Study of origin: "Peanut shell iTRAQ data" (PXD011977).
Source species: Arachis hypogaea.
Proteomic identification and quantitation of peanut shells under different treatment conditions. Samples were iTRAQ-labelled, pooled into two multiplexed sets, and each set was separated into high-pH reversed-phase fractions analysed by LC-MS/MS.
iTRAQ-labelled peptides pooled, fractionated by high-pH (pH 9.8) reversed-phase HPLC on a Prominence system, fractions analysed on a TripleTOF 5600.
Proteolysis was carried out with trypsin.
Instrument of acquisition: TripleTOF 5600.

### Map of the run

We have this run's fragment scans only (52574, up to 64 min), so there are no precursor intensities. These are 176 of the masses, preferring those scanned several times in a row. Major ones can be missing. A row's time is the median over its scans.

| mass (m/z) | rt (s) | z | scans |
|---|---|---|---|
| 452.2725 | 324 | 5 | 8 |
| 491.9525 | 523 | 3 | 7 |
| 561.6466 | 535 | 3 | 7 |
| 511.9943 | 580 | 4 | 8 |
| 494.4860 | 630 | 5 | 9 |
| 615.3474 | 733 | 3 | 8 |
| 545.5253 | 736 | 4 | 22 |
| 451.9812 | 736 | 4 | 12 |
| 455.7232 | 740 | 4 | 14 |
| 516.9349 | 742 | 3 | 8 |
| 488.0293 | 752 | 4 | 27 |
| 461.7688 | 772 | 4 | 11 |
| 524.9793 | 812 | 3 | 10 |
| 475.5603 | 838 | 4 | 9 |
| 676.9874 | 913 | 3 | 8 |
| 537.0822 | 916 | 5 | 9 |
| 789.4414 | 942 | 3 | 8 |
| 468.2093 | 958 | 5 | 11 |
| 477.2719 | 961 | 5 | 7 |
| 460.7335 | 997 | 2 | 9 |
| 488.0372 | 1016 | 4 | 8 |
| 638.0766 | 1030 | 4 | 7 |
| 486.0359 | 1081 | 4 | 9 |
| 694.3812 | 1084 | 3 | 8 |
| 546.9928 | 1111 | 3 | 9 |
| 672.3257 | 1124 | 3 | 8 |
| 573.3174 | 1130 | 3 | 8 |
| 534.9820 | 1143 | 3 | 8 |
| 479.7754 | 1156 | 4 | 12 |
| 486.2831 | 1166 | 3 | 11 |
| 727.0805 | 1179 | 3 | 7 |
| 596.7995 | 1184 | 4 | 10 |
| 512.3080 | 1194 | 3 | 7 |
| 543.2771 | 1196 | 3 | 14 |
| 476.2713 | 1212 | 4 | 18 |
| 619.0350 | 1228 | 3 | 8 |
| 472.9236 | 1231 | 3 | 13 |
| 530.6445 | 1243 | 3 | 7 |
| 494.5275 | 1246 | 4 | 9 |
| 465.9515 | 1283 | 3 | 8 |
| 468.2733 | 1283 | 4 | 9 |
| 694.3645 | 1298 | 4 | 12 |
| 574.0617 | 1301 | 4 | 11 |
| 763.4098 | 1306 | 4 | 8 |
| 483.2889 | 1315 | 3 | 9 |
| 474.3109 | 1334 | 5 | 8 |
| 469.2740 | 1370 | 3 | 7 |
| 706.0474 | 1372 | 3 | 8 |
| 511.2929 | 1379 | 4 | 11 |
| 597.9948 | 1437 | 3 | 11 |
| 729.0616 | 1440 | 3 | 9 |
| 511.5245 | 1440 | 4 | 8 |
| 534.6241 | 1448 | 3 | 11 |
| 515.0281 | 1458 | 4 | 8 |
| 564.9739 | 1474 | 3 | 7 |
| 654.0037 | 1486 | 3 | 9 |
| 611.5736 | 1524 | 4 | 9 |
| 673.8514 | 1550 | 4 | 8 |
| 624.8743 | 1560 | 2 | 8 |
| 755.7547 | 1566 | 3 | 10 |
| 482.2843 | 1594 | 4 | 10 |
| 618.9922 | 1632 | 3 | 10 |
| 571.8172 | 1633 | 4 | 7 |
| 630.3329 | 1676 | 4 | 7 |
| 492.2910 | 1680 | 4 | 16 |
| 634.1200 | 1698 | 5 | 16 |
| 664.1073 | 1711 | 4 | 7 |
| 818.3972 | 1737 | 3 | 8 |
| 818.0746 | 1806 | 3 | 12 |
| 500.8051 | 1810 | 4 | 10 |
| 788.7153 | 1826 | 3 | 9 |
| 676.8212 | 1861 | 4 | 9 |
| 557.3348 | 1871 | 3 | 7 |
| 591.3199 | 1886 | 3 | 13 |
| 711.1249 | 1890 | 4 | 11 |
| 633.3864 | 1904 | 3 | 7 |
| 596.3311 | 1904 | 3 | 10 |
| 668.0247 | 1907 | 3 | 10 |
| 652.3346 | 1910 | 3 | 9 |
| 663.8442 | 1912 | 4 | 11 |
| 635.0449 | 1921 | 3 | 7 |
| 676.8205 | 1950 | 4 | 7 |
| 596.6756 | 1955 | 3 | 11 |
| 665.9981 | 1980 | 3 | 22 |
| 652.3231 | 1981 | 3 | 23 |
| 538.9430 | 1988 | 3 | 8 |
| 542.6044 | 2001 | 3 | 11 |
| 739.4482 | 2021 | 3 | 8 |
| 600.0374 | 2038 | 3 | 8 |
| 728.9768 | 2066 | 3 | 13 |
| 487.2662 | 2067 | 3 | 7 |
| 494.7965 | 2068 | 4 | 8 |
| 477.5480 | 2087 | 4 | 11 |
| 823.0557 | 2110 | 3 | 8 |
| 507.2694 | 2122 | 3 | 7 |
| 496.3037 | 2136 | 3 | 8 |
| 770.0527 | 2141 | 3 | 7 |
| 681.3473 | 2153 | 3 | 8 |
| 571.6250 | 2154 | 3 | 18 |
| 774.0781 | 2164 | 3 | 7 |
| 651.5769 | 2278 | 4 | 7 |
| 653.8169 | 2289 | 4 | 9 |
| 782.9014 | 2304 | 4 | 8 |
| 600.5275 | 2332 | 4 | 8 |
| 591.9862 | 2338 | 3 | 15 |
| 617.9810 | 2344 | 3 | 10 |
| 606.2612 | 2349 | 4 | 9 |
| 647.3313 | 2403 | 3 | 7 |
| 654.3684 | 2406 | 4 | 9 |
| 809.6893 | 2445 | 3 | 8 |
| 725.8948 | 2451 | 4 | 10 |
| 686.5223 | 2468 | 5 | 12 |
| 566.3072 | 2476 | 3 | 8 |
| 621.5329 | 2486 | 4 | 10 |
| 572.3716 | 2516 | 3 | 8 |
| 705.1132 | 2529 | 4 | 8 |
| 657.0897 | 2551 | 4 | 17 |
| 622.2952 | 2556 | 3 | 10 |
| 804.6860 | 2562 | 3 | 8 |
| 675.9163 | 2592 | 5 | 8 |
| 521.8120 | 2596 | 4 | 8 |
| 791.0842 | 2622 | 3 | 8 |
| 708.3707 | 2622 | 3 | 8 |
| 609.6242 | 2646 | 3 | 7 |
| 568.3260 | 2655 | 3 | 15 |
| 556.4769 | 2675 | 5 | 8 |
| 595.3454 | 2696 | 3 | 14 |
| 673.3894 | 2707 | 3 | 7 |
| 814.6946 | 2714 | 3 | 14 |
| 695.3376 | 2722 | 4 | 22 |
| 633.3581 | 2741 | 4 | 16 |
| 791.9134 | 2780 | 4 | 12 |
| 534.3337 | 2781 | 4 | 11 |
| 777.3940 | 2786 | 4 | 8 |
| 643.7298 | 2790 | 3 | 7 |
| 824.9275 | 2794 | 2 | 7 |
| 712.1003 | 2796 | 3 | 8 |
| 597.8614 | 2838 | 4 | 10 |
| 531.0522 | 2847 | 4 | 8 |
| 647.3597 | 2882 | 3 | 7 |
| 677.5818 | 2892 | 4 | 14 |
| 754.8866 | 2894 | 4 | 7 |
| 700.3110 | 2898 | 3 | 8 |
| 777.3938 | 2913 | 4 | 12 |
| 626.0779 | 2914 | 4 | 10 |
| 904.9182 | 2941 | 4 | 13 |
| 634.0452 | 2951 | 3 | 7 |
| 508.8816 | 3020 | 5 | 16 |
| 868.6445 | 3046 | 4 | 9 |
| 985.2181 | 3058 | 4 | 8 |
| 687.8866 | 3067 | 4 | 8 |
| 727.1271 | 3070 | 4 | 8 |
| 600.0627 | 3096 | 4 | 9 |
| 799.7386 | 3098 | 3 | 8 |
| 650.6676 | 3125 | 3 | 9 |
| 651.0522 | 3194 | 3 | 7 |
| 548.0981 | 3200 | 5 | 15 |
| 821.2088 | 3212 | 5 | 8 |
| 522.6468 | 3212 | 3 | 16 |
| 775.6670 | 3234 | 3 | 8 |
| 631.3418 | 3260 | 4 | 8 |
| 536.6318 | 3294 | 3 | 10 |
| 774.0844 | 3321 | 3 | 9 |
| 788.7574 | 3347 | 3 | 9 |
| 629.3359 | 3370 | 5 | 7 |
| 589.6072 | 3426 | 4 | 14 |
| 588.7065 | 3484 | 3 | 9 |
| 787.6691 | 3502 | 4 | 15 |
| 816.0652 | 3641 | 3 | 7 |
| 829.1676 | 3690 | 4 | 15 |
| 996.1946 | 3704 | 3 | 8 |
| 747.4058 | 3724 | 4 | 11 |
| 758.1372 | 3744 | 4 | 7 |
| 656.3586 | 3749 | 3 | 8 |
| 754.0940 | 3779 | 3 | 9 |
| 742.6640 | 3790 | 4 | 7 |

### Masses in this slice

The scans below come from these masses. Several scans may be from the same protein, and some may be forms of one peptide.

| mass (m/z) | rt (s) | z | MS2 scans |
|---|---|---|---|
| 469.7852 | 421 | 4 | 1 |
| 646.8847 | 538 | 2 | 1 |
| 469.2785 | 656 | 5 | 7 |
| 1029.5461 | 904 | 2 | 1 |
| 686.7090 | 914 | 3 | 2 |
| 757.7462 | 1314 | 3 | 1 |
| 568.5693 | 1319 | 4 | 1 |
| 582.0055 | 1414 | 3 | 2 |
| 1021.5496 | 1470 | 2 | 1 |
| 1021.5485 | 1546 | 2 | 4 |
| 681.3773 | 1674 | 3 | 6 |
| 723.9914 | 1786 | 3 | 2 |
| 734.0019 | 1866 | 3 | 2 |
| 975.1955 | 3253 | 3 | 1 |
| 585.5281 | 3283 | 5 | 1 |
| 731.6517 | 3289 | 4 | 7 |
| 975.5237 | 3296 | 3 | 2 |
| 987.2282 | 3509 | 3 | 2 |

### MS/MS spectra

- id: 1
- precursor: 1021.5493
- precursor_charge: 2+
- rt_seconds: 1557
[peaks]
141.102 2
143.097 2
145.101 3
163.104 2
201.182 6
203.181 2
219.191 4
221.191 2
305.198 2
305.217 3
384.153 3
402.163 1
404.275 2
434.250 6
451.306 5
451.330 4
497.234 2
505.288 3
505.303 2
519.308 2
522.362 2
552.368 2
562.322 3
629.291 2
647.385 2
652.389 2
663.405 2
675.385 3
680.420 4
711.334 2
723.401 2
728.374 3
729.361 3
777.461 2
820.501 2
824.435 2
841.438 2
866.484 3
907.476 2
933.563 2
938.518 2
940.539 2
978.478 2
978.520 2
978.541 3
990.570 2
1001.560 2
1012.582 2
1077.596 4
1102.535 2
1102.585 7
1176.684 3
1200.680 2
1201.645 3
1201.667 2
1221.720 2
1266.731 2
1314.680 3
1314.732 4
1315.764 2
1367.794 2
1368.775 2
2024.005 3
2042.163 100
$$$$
Labelled peaks: y2 = 552.368 | y3 = 680.420 | y5 = 866.484 | b1 = 434.250 | b2 = 505.288 | b3 = 562.322 | b4 = 675.385 | b6 = 907.476 | b7 = 978.520 | b8 = 1077.596 | y3-NH3 = 663.405 | p-H2O²⁺ = 1012.582
Peptide call: [iTRAQ8plex]-EAGITMAVVADQTK[iTRAQ8plex]
Confidence in the match: 90%

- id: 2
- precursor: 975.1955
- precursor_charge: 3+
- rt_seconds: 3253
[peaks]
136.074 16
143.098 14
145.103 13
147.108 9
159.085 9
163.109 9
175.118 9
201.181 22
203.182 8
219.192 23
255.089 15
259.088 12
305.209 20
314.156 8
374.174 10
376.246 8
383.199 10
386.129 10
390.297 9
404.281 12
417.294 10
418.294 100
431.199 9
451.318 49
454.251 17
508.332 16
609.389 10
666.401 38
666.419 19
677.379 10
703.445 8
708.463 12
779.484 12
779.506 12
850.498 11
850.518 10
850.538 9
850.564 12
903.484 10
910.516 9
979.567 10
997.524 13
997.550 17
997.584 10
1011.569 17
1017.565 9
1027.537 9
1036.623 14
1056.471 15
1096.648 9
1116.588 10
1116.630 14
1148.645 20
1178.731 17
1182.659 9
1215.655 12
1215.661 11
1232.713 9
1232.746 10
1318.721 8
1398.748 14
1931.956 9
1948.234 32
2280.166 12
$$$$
Labelled peaks: y1 = 451.318 | y2 = 508.332 | y3 = 609.389 | y4 = 666.401 | y5 = 779.484 | y6 = 850.538 | y7 = 1036.623 | y9 = 1232.746 | b1 = 418.294 | b5 = 903.484 | b7 = 1116.588 | b8 = 1215.661 | a1 = 390.297 | imm(Y) = 136.074 | cleaved tag = 305.209
Peptide call: [iTRAQ8plex]-IPSWN[Deamidated]NVVLAYEPVWAIGTGK[iTRAQ8plex]
Confidence in the match: 90%

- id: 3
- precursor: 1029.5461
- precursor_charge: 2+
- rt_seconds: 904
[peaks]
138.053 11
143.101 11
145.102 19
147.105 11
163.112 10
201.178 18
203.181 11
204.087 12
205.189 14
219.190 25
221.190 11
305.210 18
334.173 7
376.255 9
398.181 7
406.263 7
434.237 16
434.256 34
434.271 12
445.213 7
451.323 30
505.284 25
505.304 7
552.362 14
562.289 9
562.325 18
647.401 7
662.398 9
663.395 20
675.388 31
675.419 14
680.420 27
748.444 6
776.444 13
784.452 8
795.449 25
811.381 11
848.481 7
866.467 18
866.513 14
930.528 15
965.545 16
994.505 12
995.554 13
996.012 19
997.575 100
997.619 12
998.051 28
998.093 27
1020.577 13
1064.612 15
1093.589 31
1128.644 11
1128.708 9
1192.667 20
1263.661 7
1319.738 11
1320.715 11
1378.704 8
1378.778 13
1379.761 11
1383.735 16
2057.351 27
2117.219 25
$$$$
Compared with scan 1, this peptide measures about 15.99 Da heavier. Recurring here: that scan's b1, b2, b3, b4, y2, y3 and y5. Shifted by that mass: that scan's b7 to 994.505, b8 to 1093.589.
Labelled peaks: y1 = 451.323 | y2 = 552.362 | y3 = 680.420 | y4 = 795.449 | y5 = 866.467 | y6 = 965.545 | y7 = 1064.612 | y10 = 1383.735 | b1 = 434.256 | b2 = 505.284 | b3 = 562.325 | b4 = 675.388 | b5 = 776.444 | b7 = 994.505 | b8 = 1093.589 | b9 = 1192.667 | b10 = 1263.661 | b11 = 1378.704 | y3-H2O = 662.398 | y3-NH3 = 663.395 | y5-H2O = 848.481 | y10-CH4SO = 1319.738 | b9-CH4SO = 1128.644 | a1 = 406.263 | a4 = 647.401 | a5 = 748.444 | p-H2O²⁺ = 1020.577 | cleaved tag = 305.210
Peptide call: [iTRAQ8plex]-EAGITM[Oxidation]AVVADQTK[iTRAQ8plex]
Confidence in the match: 99%

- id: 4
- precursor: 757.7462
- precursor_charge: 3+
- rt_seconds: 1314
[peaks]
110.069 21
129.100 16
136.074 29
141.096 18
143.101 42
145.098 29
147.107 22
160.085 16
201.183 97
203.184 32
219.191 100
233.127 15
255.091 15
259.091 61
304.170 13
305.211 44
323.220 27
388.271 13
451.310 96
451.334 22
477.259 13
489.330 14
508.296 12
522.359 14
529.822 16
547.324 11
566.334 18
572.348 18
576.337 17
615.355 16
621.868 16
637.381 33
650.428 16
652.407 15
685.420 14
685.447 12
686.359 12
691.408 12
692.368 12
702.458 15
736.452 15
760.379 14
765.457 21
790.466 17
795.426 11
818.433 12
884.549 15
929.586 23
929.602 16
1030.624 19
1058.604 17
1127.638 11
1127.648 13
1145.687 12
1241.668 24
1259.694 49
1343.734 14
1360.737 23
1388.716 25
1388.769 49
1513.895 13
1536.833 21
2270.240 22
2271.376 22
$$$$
Labelled peaks: y1 = 451.310 | y2 = 566.334 | y3 = 637.381 | y4 = 736.452 | b3 = 702.458 | b5 = 929.586 | b6²⁺ = 529.822 | b8 = 1259.694 | b9 = 1388.769 | b2-NH3 = 572.348 | b3-NH3 = 685.420 | b7-H2O = 1127.648 | b8-H2O = 1241.668 | b9-NH3²⁺ = 686.359 | cleaved tag = 305.211
Peptide call: [iTRAQ8plex]-RQLLNESNEFVADK[iTRAQ8plex]
Confidence in the match: 99%

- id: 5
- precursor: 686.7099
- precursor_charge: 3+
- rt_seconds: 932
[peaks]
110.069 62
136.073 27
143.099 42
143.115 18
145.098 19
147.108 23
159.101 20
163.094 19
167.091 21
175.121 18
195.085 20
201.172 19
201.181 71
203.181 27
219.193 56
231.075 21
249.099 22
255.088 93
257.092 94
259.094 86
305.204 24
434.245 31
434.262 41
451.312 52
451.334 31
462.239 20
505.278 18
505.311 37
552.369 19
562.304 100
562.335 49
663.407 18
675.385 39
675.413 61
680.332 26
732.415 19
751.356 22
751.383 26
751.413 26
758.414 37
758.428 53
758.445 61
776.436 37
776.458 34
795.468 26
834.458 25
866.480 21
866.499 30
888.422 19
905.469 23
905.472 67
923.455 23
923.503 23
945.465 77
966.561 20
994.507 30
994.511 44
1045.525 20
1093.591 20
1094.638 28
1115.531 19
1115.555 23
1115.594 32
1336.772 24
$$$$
Same neutral mass as scan 3, at another charge and at about the same time. Shared peaks include scan 3's b2, b4, b5, b7, b8, y1, y2 and y5.
Labelled peaks: y1 = 451.312 | y2 = 552.369 | y5 = 866.480 | b1 = 434.262 | b2 = 505.278 | b3 = 562.304 | b4 = 675.385 | b5 = 776.436 | b6 = 923.455 | b7 = 994.511 | b8 = 1093.591 | y3-NH3 = 663.407 | b5-H2O = 758.428 | b6-H2O = 905.469
Peptide call: [iTRAQ8plex]-EAGITM[Oxidation]AVVADQTK[iTRAQ8plex]
Confidence in the match: 99%

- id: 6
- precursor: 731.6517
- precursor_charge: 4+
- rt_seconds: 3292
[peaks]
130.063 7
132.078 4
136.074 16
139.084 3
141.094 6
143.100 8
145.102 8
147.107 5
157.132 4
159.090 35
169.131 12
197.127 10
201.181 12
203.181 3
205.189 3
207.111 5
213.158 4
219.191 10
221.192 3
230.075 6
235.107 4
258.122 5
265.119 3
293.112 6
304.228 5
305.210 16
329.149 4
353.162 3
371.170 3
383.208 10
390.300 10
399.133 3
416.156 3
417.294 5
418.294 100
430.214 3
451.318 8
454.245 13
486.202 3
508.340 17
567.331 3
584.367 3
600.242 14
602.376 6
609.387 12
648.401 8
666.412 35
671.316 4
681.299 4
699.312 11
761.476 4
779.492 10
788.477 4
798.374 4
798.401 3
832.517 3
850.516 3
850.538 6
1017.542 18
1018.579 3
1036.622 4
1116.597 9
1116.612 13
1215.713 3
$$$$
Same neutral mass as scan 2, in a different charge state. A modification may sit on another residue here, which would move the fragments between the two sites. Recurring here: scan 2's b7, y1, y2, y3, y4, y5, y6 and y7.
Labelled peaks: y1 = 451.318 | y2 = 508.340 | y3 = 609.387 | y4 = 666.412 | y5 = 779.492 | y6 = 850.538 | y7 = 1036.622 | b1 = 418.294 | b3 = 602.376 | b6 = 1017.542 | b7 = 1116.597 | y4-H2O = 648.401 | y5-H2O = 761.476 | y6-H2O = 832.517 | y7-H2O = 1018.579 | y9-NH3 = 1215.713 | b3-H2O = 584.367 | a1 = 390.300 | int PV = 197.127 | int AY-CO = 207.111 | int VL = 213.158 | int NN[Deamidated] = 230.075 | int AY = 235.107 | int WA = 258.122 | int YE-CO = 265.119 | int YE = 293.112 | int PSW-H2O = 353.162 | int PSW = 371.170 | int PVW = 383.208 | int WNN[Deamidated] = 416.156 | int PVWA = 454.245 | int PVWAI = 567.331 | int PSWNN[Deamidated] = 600.242 | int PSWNN[Deamidated]V = 699.312 | imm(Y) = 136.074 | imm(W) = 159.090 | cleaved tag = 305.210
Peptide call: [iTRAQ8plex]-IPSWNN[Deamidated]VVLAYEPVWAIGTGK[iTRAQ8plex]
Confidence in the match: 65%
Alternative assignments: [iTRAQ8plex]-IPSWN[Deamidated]NVVLAYEPVWAIGTGK[iTRAQ8plex], probability 35%

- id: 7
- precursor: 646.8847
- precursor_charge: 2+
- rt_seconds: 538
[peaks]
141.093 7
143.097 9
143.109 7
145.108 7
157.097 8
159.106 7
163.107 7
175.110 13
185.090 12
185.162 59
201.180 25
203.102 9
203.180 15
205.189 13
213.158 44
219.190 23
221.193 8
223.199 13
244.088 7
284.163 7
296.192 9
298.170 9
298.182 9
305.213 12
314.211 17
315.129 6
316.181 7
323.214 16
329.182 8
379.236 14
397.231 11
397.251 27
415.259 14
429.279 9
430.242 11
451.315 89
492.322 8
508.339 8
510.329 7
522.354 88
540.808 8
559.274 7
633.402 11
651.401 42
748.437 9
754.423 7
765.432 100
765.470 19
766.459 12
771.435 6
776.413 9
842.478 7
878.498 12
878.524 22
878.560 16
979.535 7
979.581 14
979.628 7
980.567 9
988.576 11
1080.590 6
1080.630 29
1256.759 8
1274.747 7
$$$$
Labelled peaks: y1 = 451.315 | y2 = 522.354 | y3 = 651.401 | y4 = 765.432 | y5 = 878.524 | y6 = 979.581 | y7 = 1080.630 | y7²⁺ = 540.808 | b2 = 213.158 | b3 = 314.211 | b4 = 415.259 | b7 = 771.435 | b8 = 842.478 | y3-H2O = 633.402 | b3-H2O = 296.192 | b4-H2O = 397.251 | b5-H2O = 510.329 | a2 = 185.162 | int TT-CO = 175.110 | int TT = 203.102 | int NEA = 315.129 | int TLN = 329.182 | cleaved tag = 305.213
Peptide call: IVTTLNEAK[iTRAQ8plex]
Confidence in the match: 99%

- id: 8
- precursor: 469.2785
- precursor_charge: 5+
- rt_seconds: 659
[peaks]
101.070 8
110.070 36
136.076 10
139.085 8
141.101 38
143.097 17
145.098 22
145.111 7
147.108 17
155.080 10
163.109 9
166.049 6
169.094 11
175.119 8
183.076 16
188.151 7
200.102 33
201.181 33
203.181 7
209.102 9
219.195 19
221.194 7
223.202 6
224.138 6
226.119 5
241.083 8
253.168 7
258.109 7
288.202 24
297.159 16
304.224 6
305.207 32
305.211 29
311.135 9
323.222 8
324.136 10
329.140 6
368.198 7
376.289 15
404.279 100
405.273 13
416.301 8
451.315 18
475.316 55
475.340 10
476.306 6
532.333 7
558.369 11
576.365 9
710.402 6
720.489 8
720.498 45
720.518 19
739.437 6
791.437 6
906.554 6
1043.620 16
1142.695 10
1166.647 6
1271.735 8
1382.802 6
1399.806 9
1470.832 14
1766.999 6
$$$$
Labelled peaks: y1 = 451.315 | y3 = 720.498 | y5 = 906.554 | y6 = 1043.620 | y7 = 1142.695 | y8 = 1271.735 | y9 = 1399.806 | y10 = 1470.832 | y13 = 1766.999 | b1 = 404.279 | b2 = 475.316 | b3 = 576.365 | y11-NH3²⁺ = 791.437 | a1 = 376.289 | imm(Q) = 101.070 | imm(H) = 110.070 | cleaved tag = 305.211
Peptide call: [iTRAQ8plex]-VATPAQAQEVHADLRK[iTRAQ8plex]
Confidence in the match: 99%

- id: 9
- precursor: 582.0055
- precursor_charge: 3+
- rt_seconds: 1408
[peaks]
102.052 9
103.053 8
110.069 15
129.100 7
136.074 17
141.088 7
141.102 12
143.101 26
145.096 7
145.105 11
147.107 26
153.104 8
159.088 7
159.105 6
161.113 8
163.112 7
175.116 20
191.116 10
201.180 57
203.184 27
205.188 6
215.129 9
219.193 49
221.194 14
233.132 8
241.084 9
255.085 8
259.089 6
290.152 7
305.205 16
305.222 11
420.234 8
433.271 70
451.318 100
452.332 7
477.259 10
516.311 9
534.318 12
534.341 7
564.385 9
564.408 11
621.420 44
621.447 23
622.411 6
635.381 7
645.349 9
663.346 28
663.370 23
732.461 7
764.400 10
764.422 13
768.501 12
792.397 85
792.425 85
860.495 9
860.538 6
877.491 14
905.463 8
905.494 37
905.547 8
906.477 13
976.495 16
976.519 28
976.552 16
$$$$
Labelled peaks: y1 = 451.318 | y2 = 564.408 | y3 = 621.420 | y4 = 768.501 | b1 = 433.271 | b2 = 534.318 | b3 = 663.370 | b4 = 792.397 | b5 = 905.494 | b6 = 976.519 | b2-H2O = 516.311 | b3-H2O = 645.349 | a5 = 877.491
Peptide call: [iTRAQ8plex]-QTEELAFGLK[iTRAQ8plex]
Confidence in the match: 99%

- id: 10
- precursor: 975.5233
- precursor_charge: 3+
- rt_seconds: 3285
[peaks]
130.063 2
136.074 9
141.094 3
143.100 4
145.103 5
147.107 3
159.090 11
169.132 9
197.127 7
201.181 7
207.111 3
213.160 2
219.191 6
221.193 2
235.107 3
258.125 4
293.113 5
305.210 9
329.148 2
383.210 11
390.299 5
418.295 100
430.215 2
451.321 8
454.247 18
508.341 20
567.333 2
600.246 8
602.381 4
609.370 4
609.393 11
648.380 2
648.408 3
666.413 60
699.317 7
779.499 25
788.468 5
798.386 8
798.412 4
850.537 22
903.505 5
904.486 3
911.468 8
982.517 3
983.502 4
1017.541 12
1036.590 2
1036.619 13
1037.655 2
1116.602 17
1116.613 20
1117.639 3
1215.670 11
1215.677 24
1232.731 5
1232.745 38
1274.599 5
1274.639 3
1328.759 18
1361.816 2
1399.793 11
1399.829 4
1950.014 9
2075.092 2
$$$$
Labelled peaks: y1 = 451.321 | y2 = 508.341 | y3 = 609.393 | y4 = 666.413 | y5 = 779.499 | y6 = 850.537 | y7 = 1036.619 | y9 = 1232.731 | b1 = 418.295 | b3 = 602.381 | b4 = 788.468 | b5 = 903.505 | b6 = 1017.541 | b7 = 1116.602 | b8 = 1215.670 | b9 = 1328.759 | b10 = 1399.793 | y4-H2O = 648.408 | a1 = 390.299 | int VL = 213.160 | int WA = 258.125 | int YE = 293.113 | int N[Deamidated]NV = 329.148 | int PVW = 383.210 | int PVWA = 454.247 | int PVWAI = 567.333 | int PSWN[Deamidated]N = 600.246 | int PSWN[Deamidated]NV = 699.317 | imm(Y) = 136.074 | imm(W) = 159.090
Peptide call: [iTRAQ8plex]-IPSWN[Deamidated]NVVLAYEPVWAIGTGK[iTRAQ8plex] selected as M+1
Confidence in the match: 85%
Alternative assignments: [iTRAQ8plex]-IPSWNN[Deamidated]VVLAYEPVWAIGTGK[iTRAQ8plex] selected as M+1, probability 5%

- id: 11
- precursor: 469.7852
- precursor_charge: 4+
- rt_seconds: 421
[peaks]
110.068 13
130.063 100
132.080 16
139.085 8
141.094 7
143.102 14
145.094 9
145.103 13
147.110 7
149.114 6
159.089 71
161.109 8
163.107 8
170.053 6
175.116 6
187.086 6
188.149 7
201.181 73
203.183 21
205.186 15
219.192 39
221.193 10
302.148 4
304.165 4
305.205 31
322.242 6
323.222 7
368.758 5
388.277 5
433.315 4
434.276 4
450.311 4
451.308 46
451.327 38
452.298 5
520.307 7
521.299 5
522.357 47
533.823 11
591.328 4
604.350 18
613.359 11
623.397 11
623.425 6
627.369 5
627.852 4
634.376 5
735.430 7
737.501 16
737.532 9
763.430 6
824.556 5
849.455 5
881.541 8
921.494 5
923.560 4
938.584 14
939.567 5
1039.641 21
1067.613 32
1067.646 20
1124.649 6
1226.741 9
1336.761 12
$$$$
Labelled peaks: y2 = 522.357 | y3 = 623.397 | b1 = 737.501 | b2 = 824.556 | b4 = 938.584 | b5 = 1067.646 | b6²⁺ = 627.369 | y5-NH3 = 921.494 | b7-H2O = 1336.761 | a5 = 1039.641 | imm(W) = 159.089
Peptide call: [iTRAQ8plex]-K[iTRAQ8plex]SGGEWTAK[iTRAQ8plex]
Confidence in the match: 99%

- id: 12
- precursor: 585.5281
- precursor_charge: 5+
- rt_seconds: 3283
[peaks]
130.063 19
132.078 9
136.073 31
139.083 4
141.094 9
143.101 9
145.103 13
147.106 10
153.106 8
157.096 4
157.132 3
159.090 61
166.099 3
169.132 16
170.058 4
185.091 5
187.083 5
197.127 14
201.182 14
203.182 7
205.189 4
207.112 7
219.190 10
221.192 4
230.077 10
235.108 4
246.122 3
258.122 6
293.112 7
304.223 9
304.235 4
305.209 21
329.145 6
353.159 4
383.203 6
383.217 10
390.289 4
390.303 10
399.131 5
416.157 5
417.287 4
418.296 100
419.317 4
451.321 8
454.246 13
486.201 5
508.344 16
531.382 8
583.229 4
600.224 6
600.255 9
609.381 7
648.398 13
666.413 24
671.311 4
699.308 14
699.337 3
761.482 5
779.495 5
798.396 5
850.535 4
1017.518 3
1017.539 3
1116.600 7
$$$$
Labelled peaks: y1 = 451.321 | y2 = 508.344 | y4 = 666.413 | y5 = 779.495 | y6 = 850.535 | b1 = 418.296 | b6 = 1017.539 | b7 = 1116.600 | y4-H2O = 648.398 | y5-H2O = 761.482 | a1 = 390.303 | int AY-CO = 207.112 | int NN[Deamidated] = 230.077 | int AY = 235.108 | int YE = 293.112 | int NN[Deamidated]V = 329.145 | int WNN[Deamidated] = 416.157 | int PVWA = 454.246 | imm(Y) = 136.073 | imm(W) = 159.090
Peptide call: [iTRAQ8plex]-IPSWNN[Deamidated]VVLAYEPVWAIGTGK[iTRAQ8plex]
Confidence in the match: 45%
Alternative assignments: [iTRAQ8plex]-IPSWN[Deamidated]NVVLAYEPVWAIGTGK[iTRAQ8plex], probability 40%

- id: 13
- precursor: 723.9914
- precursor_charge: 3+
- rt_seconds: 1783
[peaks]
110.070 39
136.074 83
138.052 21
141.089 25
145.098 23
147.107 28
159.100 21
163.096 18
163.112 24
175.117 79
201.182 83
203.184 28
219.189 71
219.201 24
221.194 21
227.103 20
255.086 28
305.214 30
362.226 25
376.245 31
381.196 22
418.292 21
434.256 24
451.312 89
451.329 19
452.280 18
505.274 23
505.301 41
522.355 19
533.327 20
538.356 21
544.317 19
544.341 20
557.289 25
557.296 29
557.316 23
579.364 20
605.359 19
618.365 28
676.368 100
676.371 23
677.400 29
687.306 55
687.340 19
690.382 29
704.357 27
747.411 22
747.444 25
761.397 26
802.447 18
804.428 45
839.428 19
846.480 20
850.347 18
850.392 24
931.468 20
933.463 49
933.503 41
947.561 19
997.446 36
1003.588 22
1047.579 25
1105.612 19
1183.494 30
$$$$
Labelled peaks: y1 = 175.117 | y3²⁺ = 227.103 | y5 = 687.306 | y7 = 997.446 | y9 = 1183.494 | b2 = 557.296 | b3 = 704.357 | b4 = 761.397 | b4²⁺ = 381.196 | b12-H2O²⁺ = 850.392 | a3 = 676.371 | imm(H) = 110.070 | imm(Y) = 136.074 | cleaved tag = 305.214
Peptide call: [iTRAQ8plex]-HDFGPEGEFYSFYDR
Confidence in the match: 99%

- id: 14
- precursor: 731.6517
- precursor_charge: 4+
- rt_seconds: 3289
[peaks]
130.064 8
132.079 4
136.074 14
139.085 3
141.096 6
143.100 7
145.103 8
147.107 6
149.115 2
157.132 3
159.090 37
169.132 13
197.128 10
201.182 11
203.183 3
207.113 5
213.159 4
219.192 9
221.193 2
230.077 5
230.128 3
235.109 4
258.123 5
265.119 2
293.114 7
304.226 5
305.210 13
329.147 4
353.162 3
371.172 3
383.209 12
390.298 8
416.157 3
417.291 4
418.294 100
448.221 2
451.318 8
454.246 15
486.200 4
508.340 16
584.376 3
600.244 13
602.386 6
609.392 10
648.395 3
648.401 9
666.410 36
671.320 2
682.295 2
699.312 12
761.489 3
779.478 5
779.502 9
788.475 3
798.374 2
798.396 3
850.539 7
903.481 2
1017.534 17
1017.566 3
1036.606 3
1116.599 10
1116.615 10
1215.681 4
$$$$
Same neutral mass as scan 2, at another charge. Shared peaks include scan 2's b8, y1, y2, y3, y4, y5, y6 and y7.
Labelled peaks: y1 = 451.318 | y2 = 508.340 | y3 = 609.392 | y4 = 666.410 | y5 = 779.502 | y6 = 850.539 | y7 = 1036.606 | b1 = 418.294 | b3 = 602.386 | b4 = 788.475 | b5 = 903.481 | b6 = 1017.534 | b7 = 1116.599 | b8 = 1215.681 | y4-H2O = 648.395 | y5-H2O = 761.489 | b3-H2O = 584.376 | a1 = 390.298 | int PV-CO = 169.132 | int PV = 197.128 | int AY-CO = 207.113 | int VL = 213.159 | int N[Deamidated]N = 230.077 | int WA-CO = 230.128 | int AY = 235.109 | int WA = 258.123 | int YE-CO = 265.119 | int YE = 293.114 | int N[Deamidated]NV = 329.147 | int PSW-H2O = 353.162 | int PSW = 371.172 | int PVW = 383.209 | int WN[Deamidated]N = 416.157 | int PVWA = 454.246 | int PSWN[Deamidated] = 486.200 | int PSWN[Deamidated]N = 600.244 | int PSWN[Deamidated]NV = 699.312 | imm(Y) = 136.074 | imm(W) = 159.090
Peptide call: [iTRAQ8plex]-IPSWN[Deamidated]NVVLAYEPVWAIGTGK[iTRAQ8plex]
Confidence in the match: 75%
Alternative assignments: [iTRAQ8plex]-IPSWNN[Deamidated]VVLAYEPVWAIGTGK[iTRAQ8plex], probability 20%

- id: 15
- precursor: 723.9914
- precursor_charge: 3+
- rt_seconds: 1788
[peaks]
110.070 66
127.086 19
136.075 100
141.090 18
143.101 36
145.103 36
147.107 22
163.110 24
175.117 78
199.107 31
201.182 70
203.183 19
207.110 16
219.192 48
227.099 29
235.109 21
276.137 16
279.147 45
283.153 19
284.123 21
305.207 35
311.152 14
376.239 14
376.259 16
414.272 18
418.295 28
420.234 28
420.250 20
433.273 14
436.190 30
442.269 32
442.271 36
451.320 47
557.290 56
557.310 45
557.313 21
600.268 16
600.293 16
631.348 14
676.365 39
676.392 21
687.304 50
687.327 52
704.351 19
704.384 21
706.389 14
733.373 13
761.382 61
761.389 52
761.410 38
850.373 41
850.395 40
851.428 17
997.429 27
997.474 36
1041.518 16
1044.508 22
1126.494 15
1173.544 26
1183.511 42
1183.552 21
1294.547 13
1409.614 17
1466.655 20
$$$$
The same precursor as scan 13 and at about the same time. Shared peaks include scan 13's b2, b4, y1, y5, y7 and y9.
Labelled peaks: y1 = 175.117 | y4 = 600.268 | y5 = 687.304 | y6 = 850.373 | y7 = 997.429 | y8 = 1126.494 | y9 = 1183.511 | y11 = 1409.614 | b1 = 442.271 | b2 = 557.290 | b4 = 761.389 | b7 = 1044.508 | b8 = 1173.544 | y3-NH3 = 436.190 | y10-H2O = 1294.547 | b12-H2O²⁺ = 850.395 | a1 = 414.272 | a3 = 676.365 | int GPE = 284.123 | imm(H) = 110.070 | imm(Y) = 136.075
Peptide call: [iTRAQ8plex]-HDFGPEGEFYSFYDR
Confidence in the match: 99%

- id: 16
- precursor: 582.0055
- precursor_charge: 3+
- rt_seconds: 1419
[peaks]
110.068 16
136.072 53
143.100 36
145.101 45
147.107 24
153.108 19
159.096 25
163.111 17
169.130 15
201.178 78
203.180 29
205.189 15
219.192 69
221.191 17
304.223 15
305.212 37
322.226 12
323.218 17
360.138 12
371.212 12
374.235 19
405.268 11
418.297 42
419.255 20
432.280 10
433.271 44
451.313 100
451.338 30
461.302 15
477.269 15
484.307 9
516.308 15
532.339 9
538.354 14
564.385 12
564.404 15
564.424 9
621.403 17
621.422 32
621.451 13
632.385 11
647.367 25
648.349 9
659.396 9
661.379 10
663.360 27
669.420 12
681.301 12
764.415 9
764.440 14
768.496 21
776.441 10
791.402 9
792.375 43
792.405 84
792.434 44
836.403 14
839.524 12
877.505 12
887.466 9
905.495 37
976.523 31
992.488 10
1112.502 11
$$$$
The same precursor as scan 9 and at about the same time. Recurring here: scan 9's b3, b4, b5, b6, y1, y2, y3 and y4.
Labelled peaks: y1 = 451.313 | y2 = 564.404 | y3 = 621.422 | y4 = 768.496 | y5 = 839.524 | b1 = 433.271 | b3 = 663.360 | b4 = 792.405 | b5 = 905.495 | b6 = 976.523 | y9-H2O²⁺ = 647.367 | b2-H2O = 516.308 | b5-H2O = 887.466 | int TEE = 360.138 | cleaved tag = 305.212
Peptide call: [iTRAQ8plex]-QTEELAFGLK[iTRAQ8plex]
Confidence in the match: 99%

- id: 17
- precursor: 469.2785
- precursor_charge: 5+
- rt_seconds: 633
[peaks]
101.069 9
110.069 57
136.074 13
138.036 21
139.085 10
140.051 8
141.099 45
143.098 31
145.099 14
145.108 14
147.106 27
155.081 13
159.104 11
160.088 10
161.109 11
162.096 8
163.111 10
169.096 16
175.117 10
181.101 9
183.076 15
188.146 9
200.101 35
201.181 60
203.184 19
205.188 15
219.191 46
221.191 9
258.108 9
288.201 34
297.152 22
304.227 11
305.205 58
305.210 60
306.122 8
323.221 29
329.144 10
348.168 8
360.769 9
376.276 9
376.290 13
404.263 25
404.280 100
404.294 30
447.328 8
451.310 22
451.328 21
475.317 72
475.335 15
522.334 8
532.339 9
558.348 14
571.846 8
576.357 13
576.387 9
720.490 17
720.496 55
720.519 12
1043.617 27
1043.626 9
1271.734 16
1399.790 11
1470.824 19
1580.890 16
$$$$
Same precursor as scan 8 and at about the same time. The peaks in common include scan 8's b2, b3, y1, y3, y6, y8, y9 and y10.
Labelled peaks: y1 = 451.310 | y3 = 720.496 | y6 = 1043.626 | y7²⁺ = 571.846 | y8 = 1271.734 | y9 = 1399.790 | y10 = 1470.824 | b1 = 404.280 | b2 = 475.317 | b3 = 576.357 | y11-H2O = 1580.890 | b3-H2O = 558.348 | a1 = 376.290 | a2 = 447.328 | int PAQ = 297.152 | int AQE = 329.144 | imm(Q) = 101.069 | imm(H) = 110.069 | cleaved tag = 305.210
Peptide call: [iTRAQ8plex]-VATPAQAQEVHADLRK[iTRAQ8plex]
Confidence in the match: 99%

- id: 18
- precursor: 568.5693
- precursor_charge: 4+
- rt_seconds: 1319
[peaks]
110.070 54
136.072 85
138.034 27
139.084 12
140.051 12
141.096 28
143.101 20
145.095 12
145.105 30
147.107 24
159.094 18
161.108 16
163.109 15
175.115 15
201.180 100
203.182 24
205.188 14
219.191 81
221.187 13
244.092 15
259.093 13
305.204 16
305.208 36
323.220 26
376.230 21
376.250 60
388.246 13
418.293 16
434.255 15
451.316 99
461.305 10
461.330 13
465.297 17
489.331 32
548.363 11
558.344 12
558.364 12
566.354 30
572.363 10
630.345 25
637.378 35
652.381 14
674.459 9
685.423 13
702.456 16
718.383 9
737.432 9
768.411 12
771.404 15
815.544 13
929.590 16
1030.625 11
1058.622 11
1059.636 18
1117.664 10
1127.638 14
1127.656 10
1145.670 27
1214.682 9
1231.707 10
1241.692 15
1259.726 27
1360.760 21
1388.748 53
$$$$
Same neutral mass as scan 4, in a different charge state and at about the same time. The peaks in common include that scan's b3, b5, b9, y1 and y3.
Labelled peaks: y1 = 451.316 | y2 = 566.354 | y3 = 637.378 | b1 = 461.305 | b3 = 702.456 | b4 = 815.544 | b5 = 929.590 | b5²⁺ = 465.297 | b6 = 1058.622 | b7 = 1145.670 | b8 = 1259.726 | b8²⁺ = 630.345 | b9 = 1388.748 | b10²⁺ = 768.411 | b3-NH3 = 685.423 | b7-H2O = 1127.656 | b8-H2O = 1241.692 | a3 = 674.459 | a7 = 1117.664 | a8 = 1231.707 | a9 = 1360.760
Peptide call: [iTRAQ8plex]-RQLLNESNEFVADK[iTRAQ8plex]
Confidence in the match: 99%

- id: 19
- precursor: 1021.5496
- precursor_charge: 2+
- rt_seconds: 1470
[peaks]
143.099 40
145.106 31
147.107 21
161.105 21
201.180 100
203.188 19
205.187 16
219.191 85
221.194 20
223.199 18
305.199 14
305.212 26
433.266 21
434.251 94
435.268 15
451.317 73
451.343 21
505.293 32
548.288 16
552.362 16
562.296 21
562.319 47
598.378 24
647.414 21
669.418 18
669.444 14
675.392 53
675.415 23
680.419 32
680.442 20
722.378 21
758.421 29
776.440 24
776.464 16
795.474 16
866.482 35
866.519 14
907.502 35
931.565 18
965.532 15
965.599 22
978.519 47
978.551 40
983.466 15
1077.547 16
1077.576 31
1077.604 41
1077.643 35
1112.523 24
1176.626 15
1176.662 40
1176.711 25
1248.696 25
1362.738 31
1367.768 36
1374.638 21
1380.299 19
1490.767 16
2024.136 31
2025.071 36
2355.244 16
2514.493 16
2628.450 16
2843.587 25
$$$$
Same precursor as scan 1. The peaks in common include scan 1's b2, b3, b4, b7, b8, y2, y3 and y5.
Labelled peaks: y1 = 451.317 | y2 = 552.362 | y3 = 680.419 | y5 = 866.482 | y10 = 1367.768 | b1 = 434.251 | b2 = 505.293 | b3 = 562.319 | b4 = 675.392 | b5 = 776.440 | b6 = 907.502 | b7 = 978.519 | b8 = 1077.604 | b9 = 1176.662 | b11 = 1362.738 | b12 = 1490.767 | y9-H2O = 1248.696 | b5-H2O = 758.421 | cleaved tag = 305.212
Peptide call: [iTRAQ8plex]-EAGITMAVVADQTK[iTRAQ8plex]
Confidence in the match: 99%

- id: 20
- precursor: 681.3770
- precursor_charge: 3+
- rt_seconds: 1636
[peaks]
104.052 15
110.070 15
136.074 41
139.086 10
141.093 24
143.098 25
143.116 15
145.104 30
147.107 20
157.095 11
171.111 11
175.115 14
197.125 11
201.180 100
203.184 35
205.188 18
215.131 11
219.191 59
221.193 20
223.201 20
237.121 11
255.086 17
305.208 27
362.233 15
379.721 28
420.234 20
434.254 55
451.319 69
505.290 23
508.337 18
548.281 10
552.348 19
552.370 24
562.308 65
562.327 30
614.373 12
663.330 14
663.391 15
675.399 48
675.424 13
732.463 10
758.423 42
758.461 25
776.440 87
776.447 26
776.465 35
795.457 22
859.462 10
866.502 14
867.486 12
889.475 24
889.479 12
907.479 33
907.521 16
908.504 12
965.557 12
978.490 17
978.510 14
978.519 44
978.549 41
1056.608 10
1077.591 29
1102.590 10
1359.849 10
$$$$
Same neutral mass as scan 19, at another charge, but 3 min later. The peaks in common include scan 19's b3, b4, b5, b7, b8, y1, y2 and y5.
Labelled peaks: y1 = 451.319 | y2 = 552.370 | y4 = 795.457 | y5 = 866.502 | y6 = 965.557 | b1 = 434.254 | b2 = 505.290 | b3 = 562.308 | b4 = 675.399 | b5 = 776.447 | b6 = 907.479 | b7 = 978.519 | b8 = 1077.591 | y3-NH3 = 663.391 | b5-H2O = 758.423 | b6-H2O = 889.475 | imm(M) = 104.052
Peptide call: [iTRAQ8plex]-EAGITMAVVADQTK[iTRAQ8plex]
Confidence in the match: 99%

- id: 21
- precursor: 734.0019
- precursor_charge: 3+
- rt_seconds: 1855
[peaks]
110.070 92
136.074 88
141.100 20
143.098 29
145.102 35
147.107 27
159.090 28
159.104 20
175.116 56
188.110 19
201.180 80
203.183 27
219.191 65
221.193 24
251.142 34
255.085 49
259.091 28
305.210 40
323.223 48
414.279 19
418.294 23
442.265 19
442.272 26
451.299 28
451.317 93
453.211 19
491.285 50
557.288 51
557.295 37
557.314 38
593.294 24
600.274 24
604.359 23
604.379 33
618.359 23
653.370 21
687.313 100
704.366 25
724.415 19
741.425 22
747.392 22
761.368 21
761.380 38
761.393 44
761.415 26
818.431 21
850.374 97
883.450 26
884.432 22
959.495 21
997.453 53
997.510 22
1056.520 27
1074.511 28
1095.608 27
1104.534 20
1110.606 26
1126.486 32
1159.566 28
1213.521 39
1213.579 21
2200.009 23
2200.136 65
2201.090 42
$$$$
Labelled peaks: y1 = 175.116 | y3 = 453.211 | y4 = 600.274 | y5 = 687.313 | y6 = 850.374 | y7 = 997.453 | y8 = 1126.486 | y9 = 1213.521 | b1 = 442.272 | b2 = 557.295 | b3 = 704.366 | b4 = 761.393 | b7 = 1074.511 | b7-H2O = 1056.520 | a1 = 414.279 | p = 2200.009 | imm(H) = 110.070 | imm(Y) = 136.074 | cleaved tag = 305.210
Peptide call: [iTRAQ8plex]-HDFGPESEFYSFYDR
Confidence in the match: 99%

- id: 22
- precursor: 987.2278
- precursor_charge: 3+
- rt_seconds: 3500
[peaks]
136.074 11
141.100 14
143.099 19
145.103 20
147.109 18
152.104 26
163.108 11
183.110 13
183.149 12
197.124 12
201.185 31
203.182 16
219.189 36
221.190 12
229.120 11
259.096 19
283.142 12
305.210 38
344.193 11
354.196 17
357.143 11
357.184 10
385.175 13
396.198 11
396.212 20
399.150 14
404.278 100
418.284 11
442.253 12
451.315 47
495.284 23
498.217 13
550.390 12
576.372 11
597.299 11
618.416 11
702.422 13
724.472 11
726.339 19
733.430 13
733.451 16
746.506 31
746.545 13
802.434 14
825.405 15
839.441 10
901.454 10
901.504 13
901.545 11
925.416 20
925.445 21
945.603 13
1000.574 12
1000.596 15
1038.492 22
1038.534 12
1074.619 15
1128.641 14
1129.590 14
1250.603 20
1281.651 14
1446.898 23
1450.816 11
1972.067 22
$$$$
Labelled peaks: y1 = 451.315 | y2 = 550.390 | y4 = 746.506 | y10 = 1446.898 | b1 = 404.278 | b5 = 802.434 | b6 = 901.504 | b7 = 1000.574 | b8 = 1129.590 | int PFV = 344.193 | int PGED = 399.150 | int PGEDV = 498.217 | cleaved tag = 305.210
Peptide call: [iTRAQ8plex]-VPGEDVVEVVVSPPFVFLPVVK[iTRAQ8plex]
Confidence in the match: 90%

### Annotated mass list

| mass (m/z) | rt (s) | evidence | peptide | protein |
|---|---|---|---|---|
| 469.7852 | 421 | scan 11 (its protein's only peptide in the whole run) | [iTRAQ8plex]-K[iTRAQ8plex]SGGEWTAK[iTRAQ8plex] | 60S acidic ribosomal protein P3 (A0A445B993) (rests on one peptide) |
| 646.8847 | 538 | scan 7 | IVTTLNEAK[iTRAQ8plex] | Triosephosphate isomerase (A0A445BVJ1) |
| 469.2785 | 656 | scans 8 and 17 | [iTRAQ8plex]-VATPAQAQEVHADLRK[iTRAQ8plex] | Triosephosphate isomerase (A0A445BVJ1) |
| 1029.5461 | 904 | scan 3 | [iTRAQ8plex]-EAGITM[Oxidation]AVVADQTK[iTRAQ8plex] | Triosephosphate isomerase (A0A445BVJ1) |
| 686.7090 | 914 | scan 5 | [iTRAQ8plex]-EAGITM[Oxidation]AVVADQTK[iTRAQ8plex] | Triosephosphate isomerase (A0A445BVJ1) |
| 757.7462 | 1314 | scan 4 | [iTRAQ8plex]-RQLLNESNEFVADK[iTRAQ8plex] | Triosephosphate isomerase (A0A445BVJ1) |
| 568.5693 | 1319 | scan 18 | [iTRAQ8plex]-RQLLNESNEFVADK[iTRAQ8plex] | Triosephosphate isomerase (A0A445BVJ1) |
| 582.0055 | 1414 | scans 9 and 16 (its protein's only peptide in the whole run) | [iTRAQ8plex]-QTEELAFGLK[iTRAQ8plex] | Glycosyltransferase (A0A444XBR7) (rests on one peptide) |
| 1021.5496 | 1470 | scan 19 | [iTRAQ8plex]-EAGITMAVVADQTK[iTRAQ8plex] | Triosephosphate isomerase (A0A445BVJ1) |
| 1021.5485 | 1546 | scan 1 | [iTRAQ8plex]-EAGITMAVVADQTK[iTRAQ8plex] | Triosephosphate isomerase (A0A445BVJ1) |
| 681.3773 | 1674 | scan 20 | [iTRAQ8plex]-EAGITMAVVADQTK[iTRAQ8plex] | Triosephosphate isomerase (A0A445BVJ1) |
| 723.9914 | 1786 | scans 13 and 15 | [iTRAQ8plex]-HDFGPEGEFYSFYDR | Glucosidase 2 subunit beta (A0A444ZHJ4) |
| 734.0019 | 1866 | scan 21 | [iTRAQ8plex]-HDFGPESEFYSFYDR | a variant or close relative of Glucosidase 2 subunit beta (A0A444ZHJ4) |
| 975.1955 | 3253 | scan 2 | [iTRAQ8plex]-IPSWN[Deamidated]NVVLAYEPVWAIGTGK[iTRAQ8plex] | Triosephosphate isomerase (A0A445BVJ1) |
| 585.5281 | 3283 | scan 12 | [iTRAQ8plex]-IPSWNN[Deamidated]VVLAYEPVWAIGTGK[iTRAQ8plex] (site uncertain) | Triosephosphate isomerase (A0A445BVJ1) |
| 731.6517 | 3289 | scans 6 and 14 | [iTRAQ8plex]-IPSWN[Deamidated]NVVLAYEPVWAIGTGK[iTRAQ8plex] (site uncertain) | Triosephosphate isomerase (A0A445BVJ1) |
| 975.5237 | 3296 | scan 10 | [iTRAQ8plex]-IPSWN[Deamidated]NVVLAYEPVWAIGTGK[iTRAQ8plex] selected as M+1 | Triosephosphate isomerase (A0A445BVJ1) |
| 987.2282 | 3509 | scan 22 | [iTRAQ8plex]-VPGEDVVEVVVSPPFVFLPVVK[iTRAQ8plex] | Triosephosphate isomerase (A0A445BVJ1) |

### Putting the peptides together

- Scans 1, 2, 3, 4, 5, 6, 7, 8, 10, 12, 14, 17, 18, 19, 20 and 22: 6 peptides of Triosephosphate isomerase (Ahy_A08g039181, A0A445BVJ1). These scans cover residues 23-53, 100-113, 136-149 and 155-191 of its 253 residues.
- Scans 13, 15 and 21: 2 peptides of Glucosidase 2 subunit beta (Ahy_B04g070545, A0A444ZHJ4) or of its close relatives.